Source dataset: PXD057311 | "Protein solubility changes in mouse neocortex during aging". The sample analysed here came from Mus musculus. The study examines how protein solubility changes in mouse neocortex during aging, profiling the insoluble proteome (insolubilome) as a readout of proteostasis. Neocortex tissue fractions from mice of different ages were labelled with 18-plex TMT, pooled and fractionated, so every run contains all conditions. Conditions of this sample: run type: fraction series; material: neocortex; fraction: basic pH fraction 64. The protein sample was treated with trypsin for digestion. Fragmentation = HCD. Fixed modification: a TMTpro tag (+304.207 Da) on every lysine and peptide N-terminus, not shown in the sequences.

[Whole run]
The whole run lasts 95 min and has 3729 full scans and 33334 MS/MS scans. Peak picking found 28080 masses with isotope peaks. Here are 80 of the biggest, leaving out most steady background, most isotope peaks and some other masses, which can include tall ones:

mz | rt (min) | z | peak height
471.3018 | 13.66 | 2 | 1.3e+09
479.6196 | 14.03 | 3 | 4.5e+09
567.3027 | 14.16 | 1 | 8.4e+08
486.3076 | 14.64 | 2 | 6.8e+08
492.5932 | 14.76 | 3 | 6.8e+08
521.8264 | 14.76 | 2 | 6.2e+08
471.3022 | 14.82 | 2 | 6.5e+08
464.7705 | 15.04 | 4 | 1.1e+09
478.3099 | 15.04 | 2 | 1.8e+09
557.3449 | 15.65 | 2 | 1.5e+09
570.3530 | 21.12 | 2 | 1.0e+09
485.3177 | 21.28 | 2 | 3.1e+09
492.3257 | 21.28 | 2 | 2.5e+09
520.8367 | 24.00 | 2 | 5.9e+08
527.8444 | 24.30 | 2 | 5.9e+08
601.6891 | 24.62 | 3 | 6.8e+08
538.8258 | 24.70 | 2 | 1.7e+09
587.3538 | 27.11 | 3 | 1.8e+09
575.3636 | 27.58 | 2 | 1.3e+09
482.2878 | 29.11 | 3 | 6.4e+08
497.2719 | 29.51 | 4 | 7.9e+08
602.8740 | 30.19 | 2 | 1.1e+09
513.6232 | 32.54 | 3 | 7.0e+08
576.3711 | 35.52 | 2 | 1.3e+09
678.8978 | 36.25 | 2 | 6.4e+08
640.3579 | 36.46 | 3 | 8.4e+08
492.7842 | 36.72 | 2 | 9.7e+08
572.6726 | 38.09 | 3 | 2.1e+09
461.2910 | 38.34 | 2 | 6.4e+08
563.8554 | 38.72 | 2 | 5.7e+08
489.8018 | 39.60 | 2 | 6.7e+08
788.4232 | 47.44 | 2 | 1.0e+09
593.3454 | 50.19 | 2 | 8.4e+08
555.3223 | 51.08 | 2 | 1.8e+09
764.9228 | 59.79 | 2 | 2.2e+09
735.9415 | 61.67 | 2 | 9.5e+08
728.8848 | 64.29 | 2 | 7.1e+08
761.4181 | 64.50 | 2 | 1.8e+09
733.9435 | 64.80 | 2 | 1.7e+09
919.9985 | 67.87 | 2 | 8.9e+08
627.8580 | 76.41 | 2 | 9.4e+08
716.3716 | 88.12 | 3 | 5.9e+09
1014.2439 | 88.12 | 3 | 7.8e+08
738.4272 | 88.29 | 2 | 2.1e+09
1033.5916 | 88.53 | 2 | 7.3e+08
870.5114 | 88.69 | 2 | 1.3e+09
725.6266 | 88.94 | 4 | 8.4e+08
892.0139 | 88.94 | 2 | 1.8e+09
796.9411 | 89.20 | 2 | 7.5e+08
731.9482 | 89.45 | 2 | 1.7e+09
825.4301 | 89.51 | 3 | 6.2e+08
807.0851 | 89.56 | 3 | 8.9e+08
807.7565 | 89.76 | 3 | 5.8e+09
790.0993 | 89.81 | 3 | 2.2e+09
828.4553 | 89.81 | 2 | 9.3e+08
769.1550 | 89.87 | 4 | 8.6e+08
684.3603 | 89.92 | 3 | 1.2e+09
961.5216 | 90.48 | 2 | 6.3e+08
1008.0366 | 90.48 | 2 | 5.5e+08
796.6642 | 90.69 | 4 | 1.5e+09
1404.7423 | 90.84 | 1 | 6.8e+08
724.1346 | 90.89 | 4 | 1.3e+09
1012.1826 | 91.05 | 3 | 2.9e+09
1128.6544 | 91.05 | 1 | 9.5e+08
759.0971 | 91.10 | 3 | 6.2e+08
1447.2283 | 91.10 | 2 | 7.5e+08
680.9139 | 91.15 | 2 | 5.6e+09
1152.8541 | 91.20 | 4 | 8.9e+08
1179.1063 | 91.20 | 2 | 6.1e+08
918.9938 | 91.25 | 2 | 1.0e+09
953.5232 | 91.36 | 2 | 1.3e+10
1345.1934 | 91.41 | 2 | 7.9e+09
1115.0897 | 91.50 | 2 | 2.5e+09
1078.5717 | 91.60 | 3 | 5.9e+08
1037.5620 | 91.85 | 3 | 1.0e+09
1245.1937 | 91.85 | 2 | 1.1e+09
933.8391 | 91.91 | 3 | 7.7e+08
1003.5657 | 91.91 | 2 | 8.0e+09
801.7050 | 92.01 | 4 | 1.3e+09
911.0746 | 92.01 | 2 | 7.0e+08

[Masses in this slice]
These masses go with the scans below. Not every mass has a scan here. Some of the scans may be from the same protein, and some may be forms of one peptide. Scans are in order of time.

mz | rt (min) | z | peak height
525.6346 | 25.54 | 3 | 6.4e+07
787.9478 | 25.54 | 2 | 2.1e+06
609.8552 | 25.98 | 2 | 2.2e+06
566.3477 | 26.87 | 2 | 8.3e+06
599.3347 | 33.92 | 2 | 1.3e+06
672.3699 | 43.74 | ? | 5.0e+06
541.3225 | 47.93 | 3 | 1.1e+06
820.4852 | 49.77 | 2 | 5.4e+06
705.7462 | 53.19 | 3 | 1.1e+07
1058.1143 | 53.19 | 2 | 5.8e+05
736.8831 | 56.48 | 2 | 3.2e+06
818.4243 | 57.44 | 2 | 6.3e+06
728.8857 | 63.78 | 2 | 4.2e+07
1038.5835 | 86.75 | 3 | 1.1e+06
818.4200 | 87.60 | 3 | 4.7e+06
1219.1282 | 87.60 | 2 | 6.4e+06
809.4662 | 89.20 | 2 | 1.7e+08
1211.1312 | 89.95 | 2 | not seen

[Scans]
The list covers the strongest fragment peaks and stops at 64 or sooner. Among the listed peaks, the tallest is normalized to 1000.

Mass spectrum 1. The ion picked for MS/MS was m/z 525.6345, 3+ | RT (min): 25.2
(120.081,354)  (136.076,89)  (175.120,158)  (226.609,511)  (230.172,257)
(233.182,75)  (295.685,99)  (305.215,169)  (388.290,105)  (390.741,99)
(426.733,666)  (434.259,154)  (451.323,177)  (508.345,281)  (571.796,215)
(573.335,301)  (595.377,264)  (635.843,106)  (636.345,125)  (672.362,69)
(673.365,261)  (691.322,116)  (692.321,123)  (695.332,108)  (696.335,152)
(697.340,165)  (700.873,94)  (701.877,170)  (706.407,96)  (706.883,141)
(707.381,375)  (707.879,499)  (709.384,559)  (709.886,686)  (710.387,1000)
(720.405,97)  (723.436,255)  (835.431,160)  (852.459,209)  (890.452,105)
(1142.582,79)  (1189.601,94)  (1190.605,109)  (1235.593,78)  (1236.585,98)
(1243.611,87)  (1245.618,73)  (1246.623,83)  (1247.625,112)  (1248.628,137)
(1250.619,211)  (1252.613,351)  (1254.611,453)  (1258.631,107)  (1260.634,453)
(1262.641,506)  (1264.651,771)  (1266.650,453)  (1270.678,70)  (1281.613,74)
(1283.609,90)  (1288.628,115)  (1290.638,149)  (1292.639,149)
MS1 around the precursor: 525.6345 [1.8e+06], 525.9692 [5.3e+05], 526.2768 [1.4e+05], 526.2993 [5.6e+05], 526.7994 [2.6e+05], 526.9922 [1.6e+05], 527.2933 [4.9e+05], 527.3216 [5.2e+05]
Fragment ions:
  120.081 F immonium
  295.685 b(2)(2+)
  305.215 tag ion
  426.733 b(4)(2+)
  434.259 b(1)
  451.323 y(1)
  508.345 y(2)
  573.335 b(2)-NH3
  595.377 y(3)
  706.407 y(4)-NH3
  720.405 b(3)-NH3
  723.436 y(4)
  835.431 b(4)-NH3
  852.459 b(4)
Possible peptides: {"ERFDQSGK": "99%"}

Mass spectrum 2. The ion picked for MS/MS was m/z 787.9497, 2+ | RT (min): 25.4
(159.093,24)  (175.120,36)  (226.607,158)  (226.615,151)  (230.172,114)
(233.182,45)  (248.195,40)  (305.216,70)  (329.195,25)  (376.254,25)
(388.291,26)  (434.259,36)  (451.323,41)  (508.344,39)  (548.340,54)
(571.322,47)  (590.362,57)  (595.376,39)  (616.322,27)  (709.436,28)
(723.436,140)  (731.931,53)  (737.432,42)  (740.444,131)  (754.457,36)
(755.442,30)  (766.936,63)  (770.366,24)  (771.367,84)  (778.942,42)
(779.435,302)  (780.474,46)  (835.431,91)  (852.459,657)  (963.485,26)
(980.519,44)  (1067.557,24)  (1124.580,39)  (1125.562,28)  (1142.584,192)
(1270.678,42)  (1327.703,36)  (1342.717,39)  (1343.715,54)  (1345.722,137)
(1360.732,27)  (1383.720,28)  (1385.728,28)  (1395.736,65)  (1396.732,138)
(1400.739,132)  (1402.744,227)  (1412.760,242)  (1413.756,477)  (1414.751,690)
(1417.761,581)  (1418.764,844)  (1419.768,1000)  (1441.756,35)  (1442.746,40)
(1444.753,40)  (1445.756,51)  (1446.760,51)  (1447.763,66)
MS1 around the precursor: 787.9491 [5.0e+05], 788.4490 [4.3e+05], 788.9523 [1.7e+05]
The same neutral mass as scan 1, in a different charge state and at about the same time. Recurring here: that scan's b(1), b(4), y(1), y(2), y(3) and y(4).
Fragment ions:
  305.216 tag ion
  434.259 b(1)
  451.323 y(1)
  508.344 y(2)
  571.322 y(7)(2+)
  590.362 b(2)
  595.376 y(3)
  709.436 a(3)
  723.436 y(4)
  737.432 b(3)
  778.942 parent-H2O(2+)
  779.435 parent-NH3(2+)
  835.431 b(4)-NH3
  852.459 b(4)
  963.485 b(5)-NH3
  980.519 b(5)
  1067.557 b(6)
  1124.580 b(7)
Possible peptides: {"ERFDQSGK": "99%"}

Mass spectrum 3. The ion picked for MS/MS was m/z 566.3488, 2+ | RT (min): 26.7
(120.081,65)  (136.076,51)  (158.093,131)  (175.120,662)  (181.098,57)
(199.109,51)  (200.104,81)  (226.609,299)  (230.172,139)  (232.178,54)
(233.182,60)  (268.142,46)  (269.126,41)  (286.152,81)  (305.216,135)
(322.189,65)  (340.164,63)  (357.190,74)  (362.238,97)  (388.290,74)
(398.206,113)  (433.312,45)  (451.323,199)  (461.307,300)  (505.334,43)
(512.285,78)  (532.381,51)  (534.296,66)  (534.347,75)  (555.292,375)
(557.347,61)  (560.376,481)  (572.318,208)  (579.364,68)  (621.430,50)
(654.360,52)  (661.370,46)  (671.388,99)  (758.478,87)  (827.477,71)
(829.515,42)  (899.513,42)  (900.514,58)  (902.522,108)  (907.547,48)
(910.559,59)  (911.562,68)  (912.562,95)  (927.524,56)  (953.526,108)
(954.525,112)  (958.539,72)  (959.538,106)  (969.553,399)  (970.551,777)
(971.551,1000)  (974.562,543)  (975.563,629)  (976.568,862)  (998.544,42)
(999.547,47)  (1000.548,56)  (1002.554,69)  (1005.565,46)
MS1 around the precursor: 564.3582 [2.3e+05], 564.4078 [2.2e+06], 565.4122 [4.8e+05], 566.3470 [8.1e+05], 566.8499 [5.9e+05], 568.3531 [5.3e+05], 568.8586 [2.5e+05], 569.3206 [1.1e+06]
Fragment ions:
  158.093 y(1)-NH3
  175.120 y(1)
  286.152 y(2)-NH3
  305.216 tag ion
  357.190 y(3)-NH3
  362.238 b(1)
  398.206 internal-PTAQ
  433.312 a(2)
  461.307 b(2)
  532.381 a(3)
  555.292 y(5)-NH3
  557.347 parent-H2O(2+)
  560.376 b(3)
  572.318 y(5)
  654.360 y(6)-NH3
  671.388 y(6)
  758.478 b(5)
  829.515 b(6)
Possible peptides: {"GVVPTAQR": "99%"}

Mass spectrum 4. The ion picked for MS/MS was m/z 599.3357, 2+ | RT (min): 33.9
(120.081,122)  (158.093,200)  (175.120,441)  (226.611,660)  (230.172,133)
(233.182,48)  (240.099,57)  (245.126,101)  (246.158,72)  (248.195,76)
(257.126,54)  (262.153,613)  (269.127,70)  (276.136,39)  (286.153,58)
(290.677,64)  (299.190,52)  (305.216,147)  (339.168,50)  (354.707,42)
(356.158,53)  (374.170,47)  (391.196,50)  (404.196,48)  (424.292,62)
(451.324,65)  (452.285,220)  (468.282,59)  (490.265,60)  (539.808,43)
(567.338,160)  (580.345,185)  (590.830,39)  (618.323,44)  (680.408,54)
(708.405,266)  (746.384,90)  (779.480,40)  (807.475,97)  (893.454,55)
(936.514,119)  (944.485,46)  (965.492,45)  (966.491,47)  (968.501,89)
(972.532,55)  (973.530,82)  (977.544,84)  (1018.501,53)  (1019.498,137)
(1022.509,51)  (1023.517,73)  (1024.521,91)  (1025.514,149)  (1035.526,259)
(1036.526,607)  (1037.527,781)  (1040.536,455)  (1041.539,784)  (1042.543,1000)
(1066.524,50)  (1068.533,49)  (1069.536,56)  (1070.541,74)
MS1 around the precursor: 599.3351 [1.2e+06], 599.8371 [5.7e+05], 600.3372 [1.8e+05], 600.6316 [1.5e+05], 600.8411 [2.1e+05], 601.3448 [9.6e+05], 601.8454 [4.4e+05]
Fragment ions:
  120.081 F immonium
  158.093 y(1)-NH3
  175.120 y(1)
  245.126 y(2)-NH3
  262.153 y(2)
  305.216 tag ion
  374.170 y(3)-NH3
  391.196 y(3)
  424.292 a(1)
  452.285 b(1)
  490.265 y(4)
  580.345 b(2)
  618.323 y(5)
  680.408 a(3)
  708.405 b(3)
  746.384 y(6)
  779.480 a(4)
  807.475 b(4)
  936.514 b(5)
Possible peptides: {"FQQVESR": "99%"}

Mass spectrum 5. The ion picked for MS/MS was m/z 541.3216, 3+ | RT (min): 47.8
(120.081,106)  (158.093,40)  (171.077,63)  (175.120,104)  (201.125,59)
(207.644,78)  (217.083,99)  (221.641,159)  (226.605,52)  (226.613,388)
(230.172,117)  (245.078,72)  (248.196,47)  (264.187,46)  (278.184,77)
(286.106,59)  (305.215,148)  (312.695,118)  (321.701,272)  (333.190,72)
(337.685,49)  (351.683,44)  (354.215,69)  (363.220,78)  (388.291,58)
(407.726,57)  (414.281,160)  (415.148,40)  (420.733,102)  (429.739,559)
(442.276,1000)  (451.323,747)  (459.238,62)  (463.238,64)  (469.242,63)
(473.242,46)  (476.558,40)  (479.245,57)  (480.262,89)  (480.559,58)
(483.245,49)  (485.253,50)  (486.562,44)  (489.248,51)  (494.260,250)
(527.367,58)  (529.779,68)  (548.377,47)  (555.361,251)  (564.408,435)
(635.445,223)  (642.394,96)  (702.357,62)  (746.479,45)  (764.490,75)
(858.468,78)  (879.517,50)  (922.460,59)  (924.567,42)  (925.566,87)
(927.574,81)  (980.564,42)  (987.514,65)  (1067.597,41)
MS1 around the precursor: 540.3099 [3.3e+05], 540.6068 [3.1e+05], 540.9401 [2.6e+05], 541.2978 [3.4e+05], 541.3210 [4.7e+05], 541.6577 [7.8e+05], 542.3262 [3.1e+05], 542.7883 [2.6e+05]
Fragment ions:
  201.125 internal-IS
  217.083 internal-TD
  221.641 b(1)(2+)
  245.078 internal-DE
  278.184 b(2)(2+)
  305.215 tag ion
  312.695 b(3)-H2O(2+)
  321.701 b(3)(2+)
  363.220 b(4)-H2O(2+)
  414.281 a(1)
  420.733 b(5)-H2O(2+)
  429.739 b(5)(2+)
  442.276 b(1)
  451.323 y(1)
  485.253 b(6)-H2O(2+)
  494.260 b(6)(2+)
  527.367 a(2)
  529.779 b(7)(2+)
  555.361 b(2)
  564.408 y(2)
  635.445 y(3)
  642.394 b(3)
  746.479 y(4)-H2O
  764.490 y(4)
  858.468 b(5)
  879.517 y(5)
  980.564 y(6)
  987.514 b(6)
  1067.597 y(7)
Possible peptides: {"HISTDEALK": "99%"}

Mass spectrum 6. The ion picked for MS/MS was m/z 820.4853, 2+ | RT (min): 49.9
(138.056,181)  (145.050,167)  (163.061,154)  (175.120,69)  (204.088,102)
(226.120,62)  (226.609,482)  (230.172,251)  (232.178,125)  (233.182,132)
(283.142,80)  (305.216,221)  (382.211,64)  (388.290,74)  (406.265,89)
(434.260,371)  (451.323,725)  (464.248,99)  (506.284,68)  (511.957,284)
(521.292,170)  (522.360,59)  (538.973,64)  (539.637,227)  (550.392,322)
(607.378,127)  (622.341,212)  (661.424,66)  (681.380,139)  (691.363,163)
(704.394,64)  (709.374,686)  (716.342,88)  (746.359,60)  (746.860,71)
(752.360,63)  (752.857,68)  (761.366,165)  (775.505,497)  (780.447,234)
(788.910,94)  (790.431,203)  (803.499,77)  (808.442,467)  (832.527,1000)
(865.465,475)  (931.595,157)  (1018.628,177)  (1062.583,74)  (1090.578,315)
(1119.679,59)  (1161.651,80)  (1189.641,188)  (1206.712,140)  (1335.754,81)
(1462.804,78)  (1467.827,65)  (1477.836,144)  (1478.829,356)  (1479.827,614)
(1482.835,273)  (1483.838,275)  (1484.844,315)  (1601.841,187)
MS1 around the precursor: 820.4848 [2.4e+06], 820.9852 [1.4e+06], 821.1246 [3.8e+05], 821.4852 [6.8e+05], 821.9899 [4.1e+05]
Fragment ions:
  226.120 internal-PQ
  283.142 internal-GPQ
  305.216 tag ion
  382.211 internal-VGPQ
  406.265 a(1)
  434.260 b(1)
  451.323 y(1)
  521.292 b(2)
  550.392 y(2)
  622.341 b(3)
  661.424 y(3)-NH3
  681.380 a(4)
  691.363 b(4)-H2O
  709.374 b(4)
  775.505 y(4)
  780.447 a(5)
  790.431 b(5)-H2O
  808.442 b(5)
  832.527 y(5)
  865.465 b(6)
  931.595 y(6)
  1018.628 y(7)
  1062.583 a(8)
  1090.578 b(8)
  1119.679 y(8)
  1161.651 a(9)
  1189.641 b(9)
  1206.712 y(9)
Possible peptides: {"ESTSVGPQVK": "99%"}

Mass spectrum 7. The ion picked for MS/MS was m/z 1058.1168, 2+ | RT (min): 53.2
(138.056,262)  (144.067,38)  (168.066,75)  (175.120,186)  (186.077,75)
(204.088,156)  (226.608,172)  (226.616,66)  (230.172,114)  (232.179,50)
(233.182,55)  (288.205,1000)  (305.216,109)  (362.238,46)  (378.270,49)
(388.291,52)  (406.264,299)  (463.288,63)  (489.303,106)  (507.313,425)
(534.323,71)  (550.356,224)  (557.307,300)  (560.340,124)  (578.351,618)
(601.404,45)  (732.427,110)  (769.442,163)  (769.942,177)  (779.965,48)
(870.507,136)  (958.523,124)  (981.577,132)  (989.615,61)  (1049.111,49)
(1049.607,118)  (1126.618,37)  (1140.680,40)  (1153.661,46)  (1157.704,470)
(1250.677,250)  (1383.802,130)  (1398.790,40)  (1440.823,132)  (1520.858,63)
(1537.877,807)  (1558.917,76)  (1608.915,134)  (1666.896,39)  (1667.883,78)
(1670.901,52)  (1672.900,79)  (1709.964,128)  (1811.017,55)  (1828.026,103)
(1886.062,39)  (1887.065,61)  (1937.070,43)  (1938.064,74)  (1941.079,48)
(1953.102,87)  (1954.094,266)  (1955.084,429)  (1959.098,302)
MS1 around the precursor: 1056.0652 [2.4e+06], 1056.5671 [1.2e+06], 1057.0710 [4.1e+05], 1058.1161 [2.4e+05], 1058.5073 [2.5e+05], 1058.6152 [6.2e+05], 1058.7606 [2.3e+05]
Fragment ions:
  175.120 y(1)
  288.205 y(2)
  305.216 tag ion
  378.270 a(1)
  406.264 b(1)
  489.303 b(2)-H2O
  507.313 b(2)
  550.356 a(3)
  557.307 y(5)
  560.340 b(3)-H2O
  578.351 b(3)
  601.404 internal-PAK
  732.427 b(5)
  769.442 y(12)(2+)
  769.942 y(12)(2+)+i
  779.965 b(10)(2+)
  870.507 internal-PAKPGD
  958.523 b(7)
  989.615 y(6)
  1049.111 parent-H2O(2+)
  1049.607 parent-NH3(2+)
  1126.618 b(9)
  1140.680 y(8)-NH3
  1157.704 y(8)
  1383.802 y(10)
  1440.823 y(11)
  1520.858 y(12)-NH3
  1537.877 y(12)
  1558.917 b(10)
  1608.915 y(13)
  1709.964 y(14)
  1828.026 b(13)
Possible peptides: {"TTAPGPEPAKPGDLR": "99%"}

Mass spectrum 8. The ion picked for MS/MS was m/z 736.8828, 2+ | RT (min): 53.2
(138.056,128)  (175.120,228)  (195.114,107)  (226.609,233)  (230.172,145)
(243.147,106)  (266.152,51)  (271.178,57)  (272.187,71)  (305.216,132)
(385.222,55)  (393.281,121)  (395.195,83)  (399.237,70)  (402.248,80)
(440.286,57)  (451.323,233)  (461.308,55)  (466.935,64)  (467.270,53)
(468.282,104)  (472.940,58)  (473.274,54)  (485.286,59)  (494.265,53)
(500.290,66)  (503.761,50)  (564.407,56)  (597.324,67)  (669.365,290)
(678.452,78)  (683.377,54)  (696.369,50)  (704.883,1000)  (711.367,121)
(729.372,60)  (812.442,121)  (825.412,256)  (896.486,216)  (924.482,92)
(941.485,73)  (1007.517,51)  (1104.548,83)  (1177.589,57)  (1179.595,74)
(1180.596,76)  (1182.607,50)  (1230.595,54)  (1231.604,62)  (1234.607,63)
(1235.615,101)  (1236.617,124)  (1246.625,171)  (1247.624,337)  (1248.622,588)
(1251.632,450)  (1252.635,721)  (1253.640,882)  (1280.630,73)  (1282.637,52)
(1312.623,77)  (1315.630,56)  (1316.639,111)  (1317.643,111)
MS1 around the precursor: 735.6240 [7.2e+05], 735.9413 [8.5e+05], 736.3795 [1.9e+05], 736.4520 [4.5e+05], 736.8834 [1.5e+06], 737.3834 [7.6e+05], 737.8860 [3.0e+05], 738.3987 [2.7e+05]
Fragment ions:
  175.120 y(1)
  271.178 y(2)-NH3
  305.216 tag ion
  385.222 y(3)-NH3
  402.248 y(3)
  440.286 a(1)
  468.282 b(1)
  485.286 y(4)-CH4SO
  597.324 b(2)
  683.377 a(3)
  704.883 parent-CH4SO(2+)
  711.367 b(3)
  812.442 y(7)-CH4SO
  825.412 b(4)
  896.486 a(5)
  924.482 b(5)
  941.485 y(8)-CH4SO
  1007.517 b(6)-CH4SO
  1280.630 b(8)-H2O
Possible peptides: {"YENNVM[Oxidation]NIR": "90%"}

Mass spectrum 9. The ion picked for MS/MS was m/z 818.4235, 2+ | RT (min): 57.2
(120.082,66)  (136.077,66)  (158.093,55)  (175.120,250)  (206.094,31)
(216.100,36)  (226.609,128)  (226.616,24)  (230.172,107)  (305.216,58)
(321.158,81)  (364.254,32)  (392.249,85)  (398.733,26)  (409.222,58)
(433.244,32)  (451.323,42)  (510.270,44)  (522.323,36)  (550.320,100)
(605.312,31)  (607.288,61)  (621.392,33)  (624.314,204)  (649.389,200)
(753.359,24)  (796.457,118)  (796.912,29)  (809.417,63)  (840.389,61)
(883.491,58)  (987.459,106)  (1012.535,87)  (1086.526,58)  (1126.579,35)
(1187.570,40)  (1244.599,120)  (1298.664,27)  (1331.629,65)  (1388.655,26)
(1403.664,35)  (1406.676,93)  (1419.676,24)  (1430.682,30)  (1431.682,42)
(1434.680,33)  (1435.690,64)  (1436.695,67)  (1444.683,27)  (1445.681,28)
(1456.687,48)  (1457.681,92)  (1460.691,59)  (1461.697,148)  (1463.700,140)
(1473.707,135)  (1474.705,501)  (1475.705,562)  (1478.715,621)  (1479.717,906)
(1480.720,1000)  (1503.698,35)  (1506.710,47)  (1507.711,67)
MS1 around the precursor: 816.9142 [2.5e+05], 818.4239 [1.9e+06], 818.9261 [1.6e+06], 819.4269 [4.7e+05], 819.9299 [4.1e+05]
Fragment ions:
  120.082 F immonium
  136.077 Y immonium
  158.093 y(1)-NH3
  175.120 y(1)
  305.216 tag ion
  321.158 y(2)-NH3
  364.254 a(1)
  392.249 b(1)
  409.222 y(3)
  510.270 y(4)
  522.323 a(3)
  550.320 b(3)
  607.288 y(5)-NH3
  621.392 a(4)
  624.314 y(5)
  649.389 b(4)
  753.359 y(6)
  796.457 b(5)
  809.417 parent-H2O(2+)
  840.389 y(7)
  883.491 b(6)
  987.459 y(8)
  1012.535 b(7)
  1086.526 y(9)
  1126.579 b(8)
  1187.570 y(10)
  1244.599 y(11)
  1298.664 b(10)
Possible peptides: {"SGTVFSENTAYR": "99%"}

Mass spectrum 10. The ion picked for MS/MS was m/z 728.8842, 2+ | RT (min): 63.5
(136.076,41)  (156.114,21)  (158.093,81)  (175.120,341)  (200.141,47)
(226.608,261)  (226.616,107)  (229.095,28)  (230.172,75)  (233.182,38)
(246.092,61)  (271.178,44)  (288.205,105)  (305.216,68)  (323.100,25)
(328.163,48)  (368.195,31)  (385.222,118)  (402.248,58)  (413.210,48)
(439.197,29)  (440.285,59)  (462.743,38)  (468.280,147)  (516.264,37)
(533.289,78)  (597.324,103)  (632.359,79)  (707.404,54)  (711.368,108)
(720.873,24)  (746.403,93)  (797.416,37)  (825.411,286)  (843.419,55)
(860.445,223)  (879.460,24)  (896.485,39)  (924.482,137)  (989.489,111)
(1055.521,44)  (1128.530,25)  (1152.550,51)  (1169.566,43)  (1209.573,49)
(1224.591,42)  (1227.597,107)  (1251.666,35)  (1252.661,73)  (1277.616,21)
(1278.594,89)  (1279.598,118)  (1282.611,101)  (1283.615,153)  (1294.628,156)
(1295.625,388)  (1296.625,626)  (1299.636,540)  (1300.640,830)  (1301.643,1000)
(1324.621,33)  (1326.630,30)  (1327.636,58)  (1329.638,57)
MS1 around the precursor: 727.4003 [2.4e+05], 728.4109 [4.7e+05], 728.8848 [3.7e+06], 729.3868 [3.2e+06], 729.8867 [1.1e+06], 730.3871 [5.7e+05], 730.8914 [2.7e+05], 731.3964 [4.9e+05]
Against scan 8, this peptide measures about 16.00 Da lighter. Shared peaks include that scan's b(1), b(2), b(3), b(4), b(5), y(1) and y(3).
Fragment ions:
  136.076 Y immonium
  158.093 y(1)-NH3
  175.120 y(1)
  271.178 y(2)-NH3
  288.205 y(2)
  305.216 tag ion
  328.163 internal-NNV
  385.222 y(3)-NH3
  402.248 y(3)
  440.285 a(1)
  468.280 b(1)
  516.264 y(4)-NH3
  533.289 y(4)
  597.324 b(2)
  632.359 y(5)
  711.368 b(3)
  746.403 y(6)
  797.416 a(4)
  825.411 b(4)
  843.419 y(7)-NH3
  860.445 y(7)
  896.485 a(5)
  924.482 b(5)
  989.489 y(8)
  1055.521 b(6)
  1169.566 b(7)
Possible peptides: {"YENNVMNIR": "99%"}

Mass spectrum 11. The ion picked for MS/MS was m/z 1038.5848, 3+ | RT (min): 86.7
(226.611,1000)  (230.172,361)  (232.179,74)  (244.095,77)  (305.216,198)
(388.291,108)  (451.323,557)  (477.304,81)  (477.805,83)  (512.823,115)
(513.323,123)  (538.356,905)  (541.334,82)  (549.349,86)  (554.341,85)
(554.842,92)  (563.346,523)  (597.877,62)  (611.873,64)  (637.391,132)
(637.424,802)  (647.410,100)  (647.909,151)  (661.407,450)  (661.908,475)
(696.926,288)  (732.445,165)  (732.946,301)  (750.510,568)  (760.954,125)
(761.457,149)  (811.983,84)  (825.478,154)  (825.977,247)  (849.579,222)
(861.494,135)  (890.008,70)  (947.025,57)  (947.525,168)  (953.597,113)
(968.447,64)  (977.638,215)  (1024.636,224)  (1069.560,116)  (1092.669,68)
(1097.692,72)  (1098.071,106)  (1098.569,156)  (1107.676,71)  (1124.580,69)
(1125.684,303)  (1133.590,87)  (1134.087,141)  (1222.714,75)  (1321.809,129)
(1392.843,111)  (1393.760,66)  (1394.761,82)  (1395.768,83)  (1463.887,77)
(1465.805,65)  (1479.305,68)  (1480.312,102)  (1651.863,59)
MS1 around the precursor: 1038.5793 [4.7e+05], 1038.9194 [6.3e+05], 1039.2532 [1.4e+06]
Fragment ions:
  244.095 internal-AGD
  305.216 tag ion
  451.323 y(1)
  477.304 b(3)(2+)
  477.805 b(3)(2+)+i
  512.823 b(4)(2+)
  513.323 b(4)(2+)+i
  538.356 y(2)
  554.341 b(5)-H2O(2+)
  554.842 b(5)-H2O(2+)+i
  563.346 b(5)(2+)
  611.873 b(6)(2+)
  637.424 y(3)
  661.407 b(7)(2+)
  661.908 b(7)(2+)+i
  696.926 b(8)(2+)
  732.445 b(9)(2+)
  750.510 y(4)
  760.954 b(10)(2+)
  761.457 b(10)(2+)+i
  825.478 b(11)(2+)
  825.977 b(11)(2+)+i
  849.579 y(5)
  947.025 b(14)(2+)
  953.597 b(3)
  977.638 y(7)
  1024.636 b(4)
  1092.669 y(8)
  1097.692 a(5)
  1107.676 b(5)-H2O
  1124.580 b(18)-NH3(2+)
  1125.684 b(5)
  1321.809 b(7)
  1392.843 b(8)
  1393.760 y(11)
  1394.761 y(11)+i
  1395.768 y(11)+2i
  1463.887 b(9)
Possible peptides: {"SKEATPVAAGEAGDEDGAVIVSK": "99%"}

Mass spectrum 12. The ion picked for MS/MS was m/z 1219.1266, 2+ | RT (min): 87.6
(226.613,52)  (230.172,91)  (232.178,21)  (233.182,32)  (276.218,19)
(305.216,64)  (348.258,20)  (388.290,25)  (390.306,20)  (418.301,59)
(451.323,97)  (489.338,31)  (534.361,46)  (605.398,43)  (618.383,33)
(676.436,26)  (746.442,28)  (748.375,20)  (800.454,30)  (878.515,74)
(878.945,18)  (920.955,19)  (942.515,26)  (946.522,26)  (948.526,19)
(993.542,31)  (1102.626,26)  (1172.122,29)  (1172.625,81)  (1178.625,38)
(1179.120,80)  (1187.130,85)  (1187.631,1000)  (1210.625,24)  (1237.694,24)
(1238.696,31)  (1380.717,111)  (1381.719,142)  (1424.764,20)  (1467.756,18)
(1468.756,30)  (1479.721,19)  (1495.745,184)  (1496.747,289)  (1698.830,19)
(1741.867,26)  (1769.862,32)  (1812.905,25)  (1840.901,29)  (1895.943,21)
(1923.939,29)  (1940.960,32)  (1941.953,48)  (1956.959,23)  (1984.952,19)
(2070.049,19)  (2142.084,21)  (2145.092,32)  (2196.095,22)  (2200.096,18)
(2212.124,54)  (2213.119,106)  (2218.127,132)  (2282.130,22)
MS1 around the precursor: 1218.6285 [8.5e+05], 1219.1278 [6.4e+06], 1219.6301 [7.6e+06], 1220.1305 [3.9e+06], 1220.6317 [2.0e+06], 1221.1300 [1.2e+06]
Fragment ions:
  305.216 tag ion
  390.306 a(1)
  418.301 b(1)
  451.323 y(1)
  489.338 b(2)
  618.383 b(3)
  746.442 b(4)
  748.375 b(10)(2+)
  800.454 b(5)-NH3
  942.515 y(6)
  946.522 b(6)
  1102.626 b(7)
  1210.625 parent-NH3(2+)
  1380.717 b(9)
  1381.719 b(9)+i
  1467.756 a(10)
  1468.756 a(10)+i
  1495.745 b(10)
  1496.747 b(10)+i
Possible peptides: {"LAEQAERYDDMASAMK": "30%", "LAEQAERYDDM[Oxidation]AAAMK": "30%", "LAEQAERYDDMAAAM[Oxidation]K": "25%"}

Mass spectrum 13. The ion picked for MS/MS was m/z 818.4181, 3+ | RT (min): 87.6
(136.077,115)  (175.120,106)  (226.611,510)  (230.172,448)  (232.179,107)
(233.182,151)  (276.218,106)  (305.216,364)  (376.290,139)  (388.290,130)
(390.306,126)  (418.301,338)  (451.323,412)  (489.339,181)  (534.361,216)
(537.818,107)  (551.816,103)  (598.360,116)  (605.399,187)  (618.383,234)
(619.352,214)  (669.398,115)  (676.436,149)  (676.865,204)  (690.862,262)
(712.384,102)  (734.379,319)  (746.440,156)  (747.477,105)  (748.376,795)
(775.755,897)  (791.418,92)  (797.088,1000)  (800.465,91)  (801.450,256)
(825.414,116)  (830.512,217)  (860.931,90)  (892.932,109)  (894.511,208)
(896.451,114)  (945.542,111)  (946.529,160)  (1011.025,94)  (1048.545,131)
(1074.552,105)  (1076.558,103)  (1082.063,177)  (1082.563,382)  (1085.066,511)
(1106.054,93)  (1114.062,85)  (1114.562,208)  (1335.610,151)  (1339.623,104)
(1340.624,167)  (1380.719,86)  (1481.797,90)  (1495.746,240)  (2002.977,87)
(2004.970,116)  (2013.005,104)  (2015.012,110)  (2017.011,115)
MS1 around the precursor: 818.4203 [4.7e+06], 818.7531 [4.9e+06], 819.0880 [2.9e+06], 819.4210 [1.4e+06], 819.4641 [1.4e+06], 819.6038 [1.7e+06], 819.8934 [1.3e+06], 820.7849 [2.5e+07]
Fragment ions:
  136.077 Y immonium
  305.216 tag ion
  390.306 a(1)
  418.301 b(1)
  451.323 y(1)
  489.339 b(2)
  534.361 y(2)-CH4SO
  551.816 b(7)(2+)
  598.360 y(2)
  605.399 y(3)-CH4SO
  618.383 b(3)
  669.398 y(3)
  676.436 y(4)-CH4SO
  690.862 b(9)(2+)
  746.440 b(4)
  747.477 y(5)-CH4SO
  748.376 b(10)(2+)
  797.088 parent-CH4SO(3+)
  892.932 b(13)(2+)
  894.511 y(6)-CH4SO
  946.529 b(6)
  1380.719 b(9)
  1495.746 b(10)
Possible peptides: {"LAEQAERYDDM[Oxidation]AAAM[Oxidation]K": "55%", "LAEQAERYDDMASAM[Oxidation]K": "45%"}

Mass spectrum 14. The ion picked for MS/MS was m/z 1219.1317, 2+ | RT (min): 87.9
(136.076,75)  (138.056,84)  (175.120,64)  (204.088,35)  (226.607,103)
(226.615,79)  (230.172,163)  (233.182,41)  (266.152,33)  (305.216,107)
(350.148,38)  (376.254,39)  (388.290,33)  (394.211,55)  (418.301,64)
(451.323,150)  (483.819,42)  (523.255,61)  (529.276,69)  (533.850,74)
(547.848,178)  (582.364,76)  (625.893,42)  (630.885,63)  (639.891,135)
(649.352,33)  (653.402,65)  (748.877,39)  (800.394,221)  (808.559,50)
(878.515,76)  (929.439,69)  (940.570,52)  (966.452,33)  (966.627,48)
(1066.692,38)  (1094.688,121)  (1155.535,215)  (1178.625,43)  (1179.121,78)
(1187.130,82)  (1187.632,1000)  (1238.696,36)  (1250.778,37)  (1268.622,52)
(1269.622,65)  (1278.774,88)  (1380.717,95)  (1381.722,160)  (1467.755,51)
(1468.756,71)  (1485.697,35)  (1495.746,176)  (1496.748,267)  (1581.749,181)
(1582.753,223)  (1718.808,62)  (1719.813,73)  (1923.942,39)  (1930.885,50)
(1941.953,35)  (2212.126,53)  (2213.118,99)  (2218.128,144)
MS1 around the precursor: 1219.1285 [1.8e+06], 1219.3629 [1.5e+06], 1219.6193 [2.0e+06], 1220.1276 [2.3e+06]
Fragment ions:
  136.076 Y immonium
  305.216 tag ion
  418.301 b(1)
  451.323 y(1)
  582.364 y(2)
  653.402 y(3)
  878.515 y(6)-CH4SO
  966.452 y(14)-NH3(2+)
  1155.535 y(8)-NH3
  1187.130 parent-CH4SO(2+)
  1380.717 b(9)
  1467.755 a(10)
  1468.756 a(10)+i
  1495.746 b(10)
  1496.748 b(10)+i
Possible peptides: {"LAEQAERYDDM[Oxidation]AAAMK": "65%", "LAEQAERYDDMASAMK": "25%"}

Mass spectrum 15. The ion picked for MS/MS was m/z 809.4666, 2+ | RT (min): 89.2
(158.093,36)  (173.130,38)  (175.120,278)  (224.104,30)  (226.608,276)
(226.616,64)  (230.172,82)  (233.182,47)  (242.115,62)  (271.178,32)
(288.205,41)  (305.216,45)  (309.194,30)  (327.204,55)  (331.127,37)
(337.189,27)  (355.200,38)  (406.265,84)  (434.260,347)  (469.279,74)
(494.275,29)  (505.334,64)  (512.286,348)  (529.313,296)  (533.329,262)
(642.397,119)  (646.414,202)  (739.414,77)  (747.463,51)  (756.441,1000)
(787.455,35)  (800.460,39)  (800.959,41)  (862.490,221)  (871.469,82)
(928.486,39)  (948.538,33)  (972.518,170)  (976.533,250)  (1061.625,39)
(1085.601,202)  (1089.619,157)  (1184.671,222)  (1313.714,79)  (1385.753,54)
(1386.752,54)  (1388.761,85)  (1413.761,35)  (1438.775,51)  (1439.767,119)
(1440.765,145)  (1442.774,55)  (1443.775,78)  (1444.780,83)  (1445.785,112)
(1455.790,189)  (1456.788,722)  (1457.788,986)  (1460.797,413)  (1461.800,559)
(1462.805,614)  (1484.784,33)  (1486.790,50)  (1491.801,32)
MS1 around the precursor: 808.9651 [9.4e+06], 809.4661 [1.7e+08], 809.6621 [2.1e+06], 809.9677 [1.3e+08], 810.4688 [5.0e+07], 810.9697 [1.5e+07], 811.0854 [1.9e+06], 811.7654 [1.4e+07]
Fragment ions:
  158.093 y(1)-NH3
  175.120 y(1)
  224.104 internal-PGS-H2O
  242.115 internal-PGS
  271.178 y(2)-NH3
  288.205 y(2)
  305.216 tag ion
  331.127 internal-TDN
  355.200 internal-LPGS
  406.265 a(1)
  434.260 b(1)
  505.334 a(2)
  512.286 y(5)-NH3
  529.313 y(5)
  533.329 b(2)
  642.397 y(6)
  646.414 b(3)
  739.414 y(7)-NH3
  747.463 b(4)
  756.441 y(7)
  800.460 parent-H2O(2+)
  800.959 parent-NH3(2+)
  862.490 b(5)
  871.469 y(8)
  948.538 a(6)
  972.518 y(9)
  976.533 b(6)
  1061.625 a(7)
  1085.601 y(10)
  1089.619 b(7)
  1184.671 y(11)
Possible peptides: {"EVITDNLPGSIR": "99%"}

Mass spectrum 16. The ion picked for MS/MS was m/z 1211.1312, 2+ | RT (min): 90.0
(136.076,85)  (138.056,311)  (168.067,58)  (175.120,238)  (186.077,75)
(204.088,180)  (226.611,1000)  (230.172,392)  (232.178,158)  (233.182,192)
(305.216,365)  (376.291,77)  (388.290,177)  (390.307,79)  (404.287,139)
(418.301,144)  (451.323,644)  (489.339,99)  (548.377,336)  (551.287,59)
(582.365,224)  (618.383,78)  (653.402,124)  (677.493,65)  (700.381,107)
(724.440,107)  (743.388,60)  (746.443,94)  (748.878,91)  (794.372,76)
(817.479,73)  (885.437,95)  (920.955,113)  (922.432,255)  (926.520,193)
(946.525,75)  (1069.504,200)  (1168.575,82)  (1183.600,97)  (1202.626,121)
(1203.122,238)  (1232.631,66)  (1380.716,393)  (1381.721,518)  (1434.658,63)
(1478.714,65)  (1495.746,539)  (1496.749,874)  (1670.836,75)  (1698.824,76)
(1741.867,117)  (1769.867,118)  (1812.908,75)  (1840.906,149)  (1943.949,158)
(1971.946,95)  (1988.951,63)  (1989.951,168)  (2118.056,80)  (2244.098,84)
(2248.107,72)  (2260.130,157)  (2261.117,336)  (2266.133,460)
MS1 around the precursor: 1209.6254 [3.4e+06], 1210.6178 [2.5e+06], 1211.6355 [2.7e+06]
Fragment ions:
  136.076 Y immonium
  305.216 tag ion
  390.307 a(1)
  418.301 b(1)
  451.323 y(1)
  489.339 b(2)
  582.365 y(2)
  618.383 b(3)
  653.402 y(3)
  724.440 y(4)
  746.443 b(4)
  817.479 b(5)
  926.520 y(6)
  946.525 b(6)
  1202.626 parent-NH3(2+)
  1203.122 parent-NH3(2+)+i
  1380.716 b(9)
  1381.721 b(9)+i
  1478.714 b(10)-NH3
  1495.746 b(10)
  1496.749 b(10)+i
Possible peptides: {"LAEQAERYDDMAAAMK": "99%"}

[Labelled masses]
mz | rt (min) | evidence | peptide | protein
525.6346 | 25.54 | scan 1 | ERFDQSGK | Tppp
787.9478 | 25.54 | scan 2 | ERFDQSGK | Tppp
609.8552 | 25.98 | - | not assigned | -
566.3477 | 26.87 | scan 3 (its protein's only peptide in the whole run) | GVVPTAQR | Slc25a14 (rests on one peptide)
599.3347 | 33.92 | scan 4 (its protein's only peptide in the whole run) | FQQVESR | Btbd1 (rests on one peptide)
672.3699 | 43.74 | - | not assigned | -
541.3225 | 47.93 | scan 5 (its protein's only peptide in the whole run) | HISTDEALK | Ehhadh (rests on one peptide)
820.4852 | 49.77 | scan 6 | ESTSVGPQVK | Zc3h18
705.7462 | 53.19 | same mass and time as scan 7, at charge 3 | TTAPGPEPAKPGDLR | Zc3h18
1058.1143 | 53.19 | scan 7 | TTAPGPEPAKPGDLR | Zc3h18
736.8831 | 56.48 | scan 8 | YENNVM[Oxidation]NIR | Ppp3ca (or a close relative)
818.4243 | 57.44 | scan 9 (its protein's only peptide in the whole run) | SGTVFSENTAYR | Etnppl (rests on one peptide)
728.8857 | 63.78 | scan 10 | YENNVMNIR | Ppp3ca (or a close relative)
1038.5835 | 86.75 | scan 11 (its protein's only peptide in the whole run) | SKEATPVAAGEAGDEDGAVIVSK | Ahctf1 (rests on one peptide)
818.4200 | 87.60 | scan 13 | LAEQAERYDDM[Oxidation]AAAM[Oxidation]K (uncertain) | Ywhag (or a close relative), if the peptide is right
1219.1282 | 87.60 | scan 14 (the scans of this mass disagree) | LAEQAERYDDM[Oxidation]AAAMK (uncertain) | Ywhag (or a close relative), if the peptide is right
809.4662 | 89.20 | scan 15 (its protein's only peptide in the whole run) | EVITDNLPGSIR | Slc32a1 (rests on one peptide)
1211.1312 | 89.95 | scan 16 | LAEQAERYDDMAAAMK | Ywhag (or a close relative)

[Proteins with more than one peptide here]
- Scans 6 and 7: 2 peptides of Zinc finger CCCH domain-containing protein 18 (Zc3h18, Q0P678). These scans cover residues 497-506 and 648-662 of its 948 residues.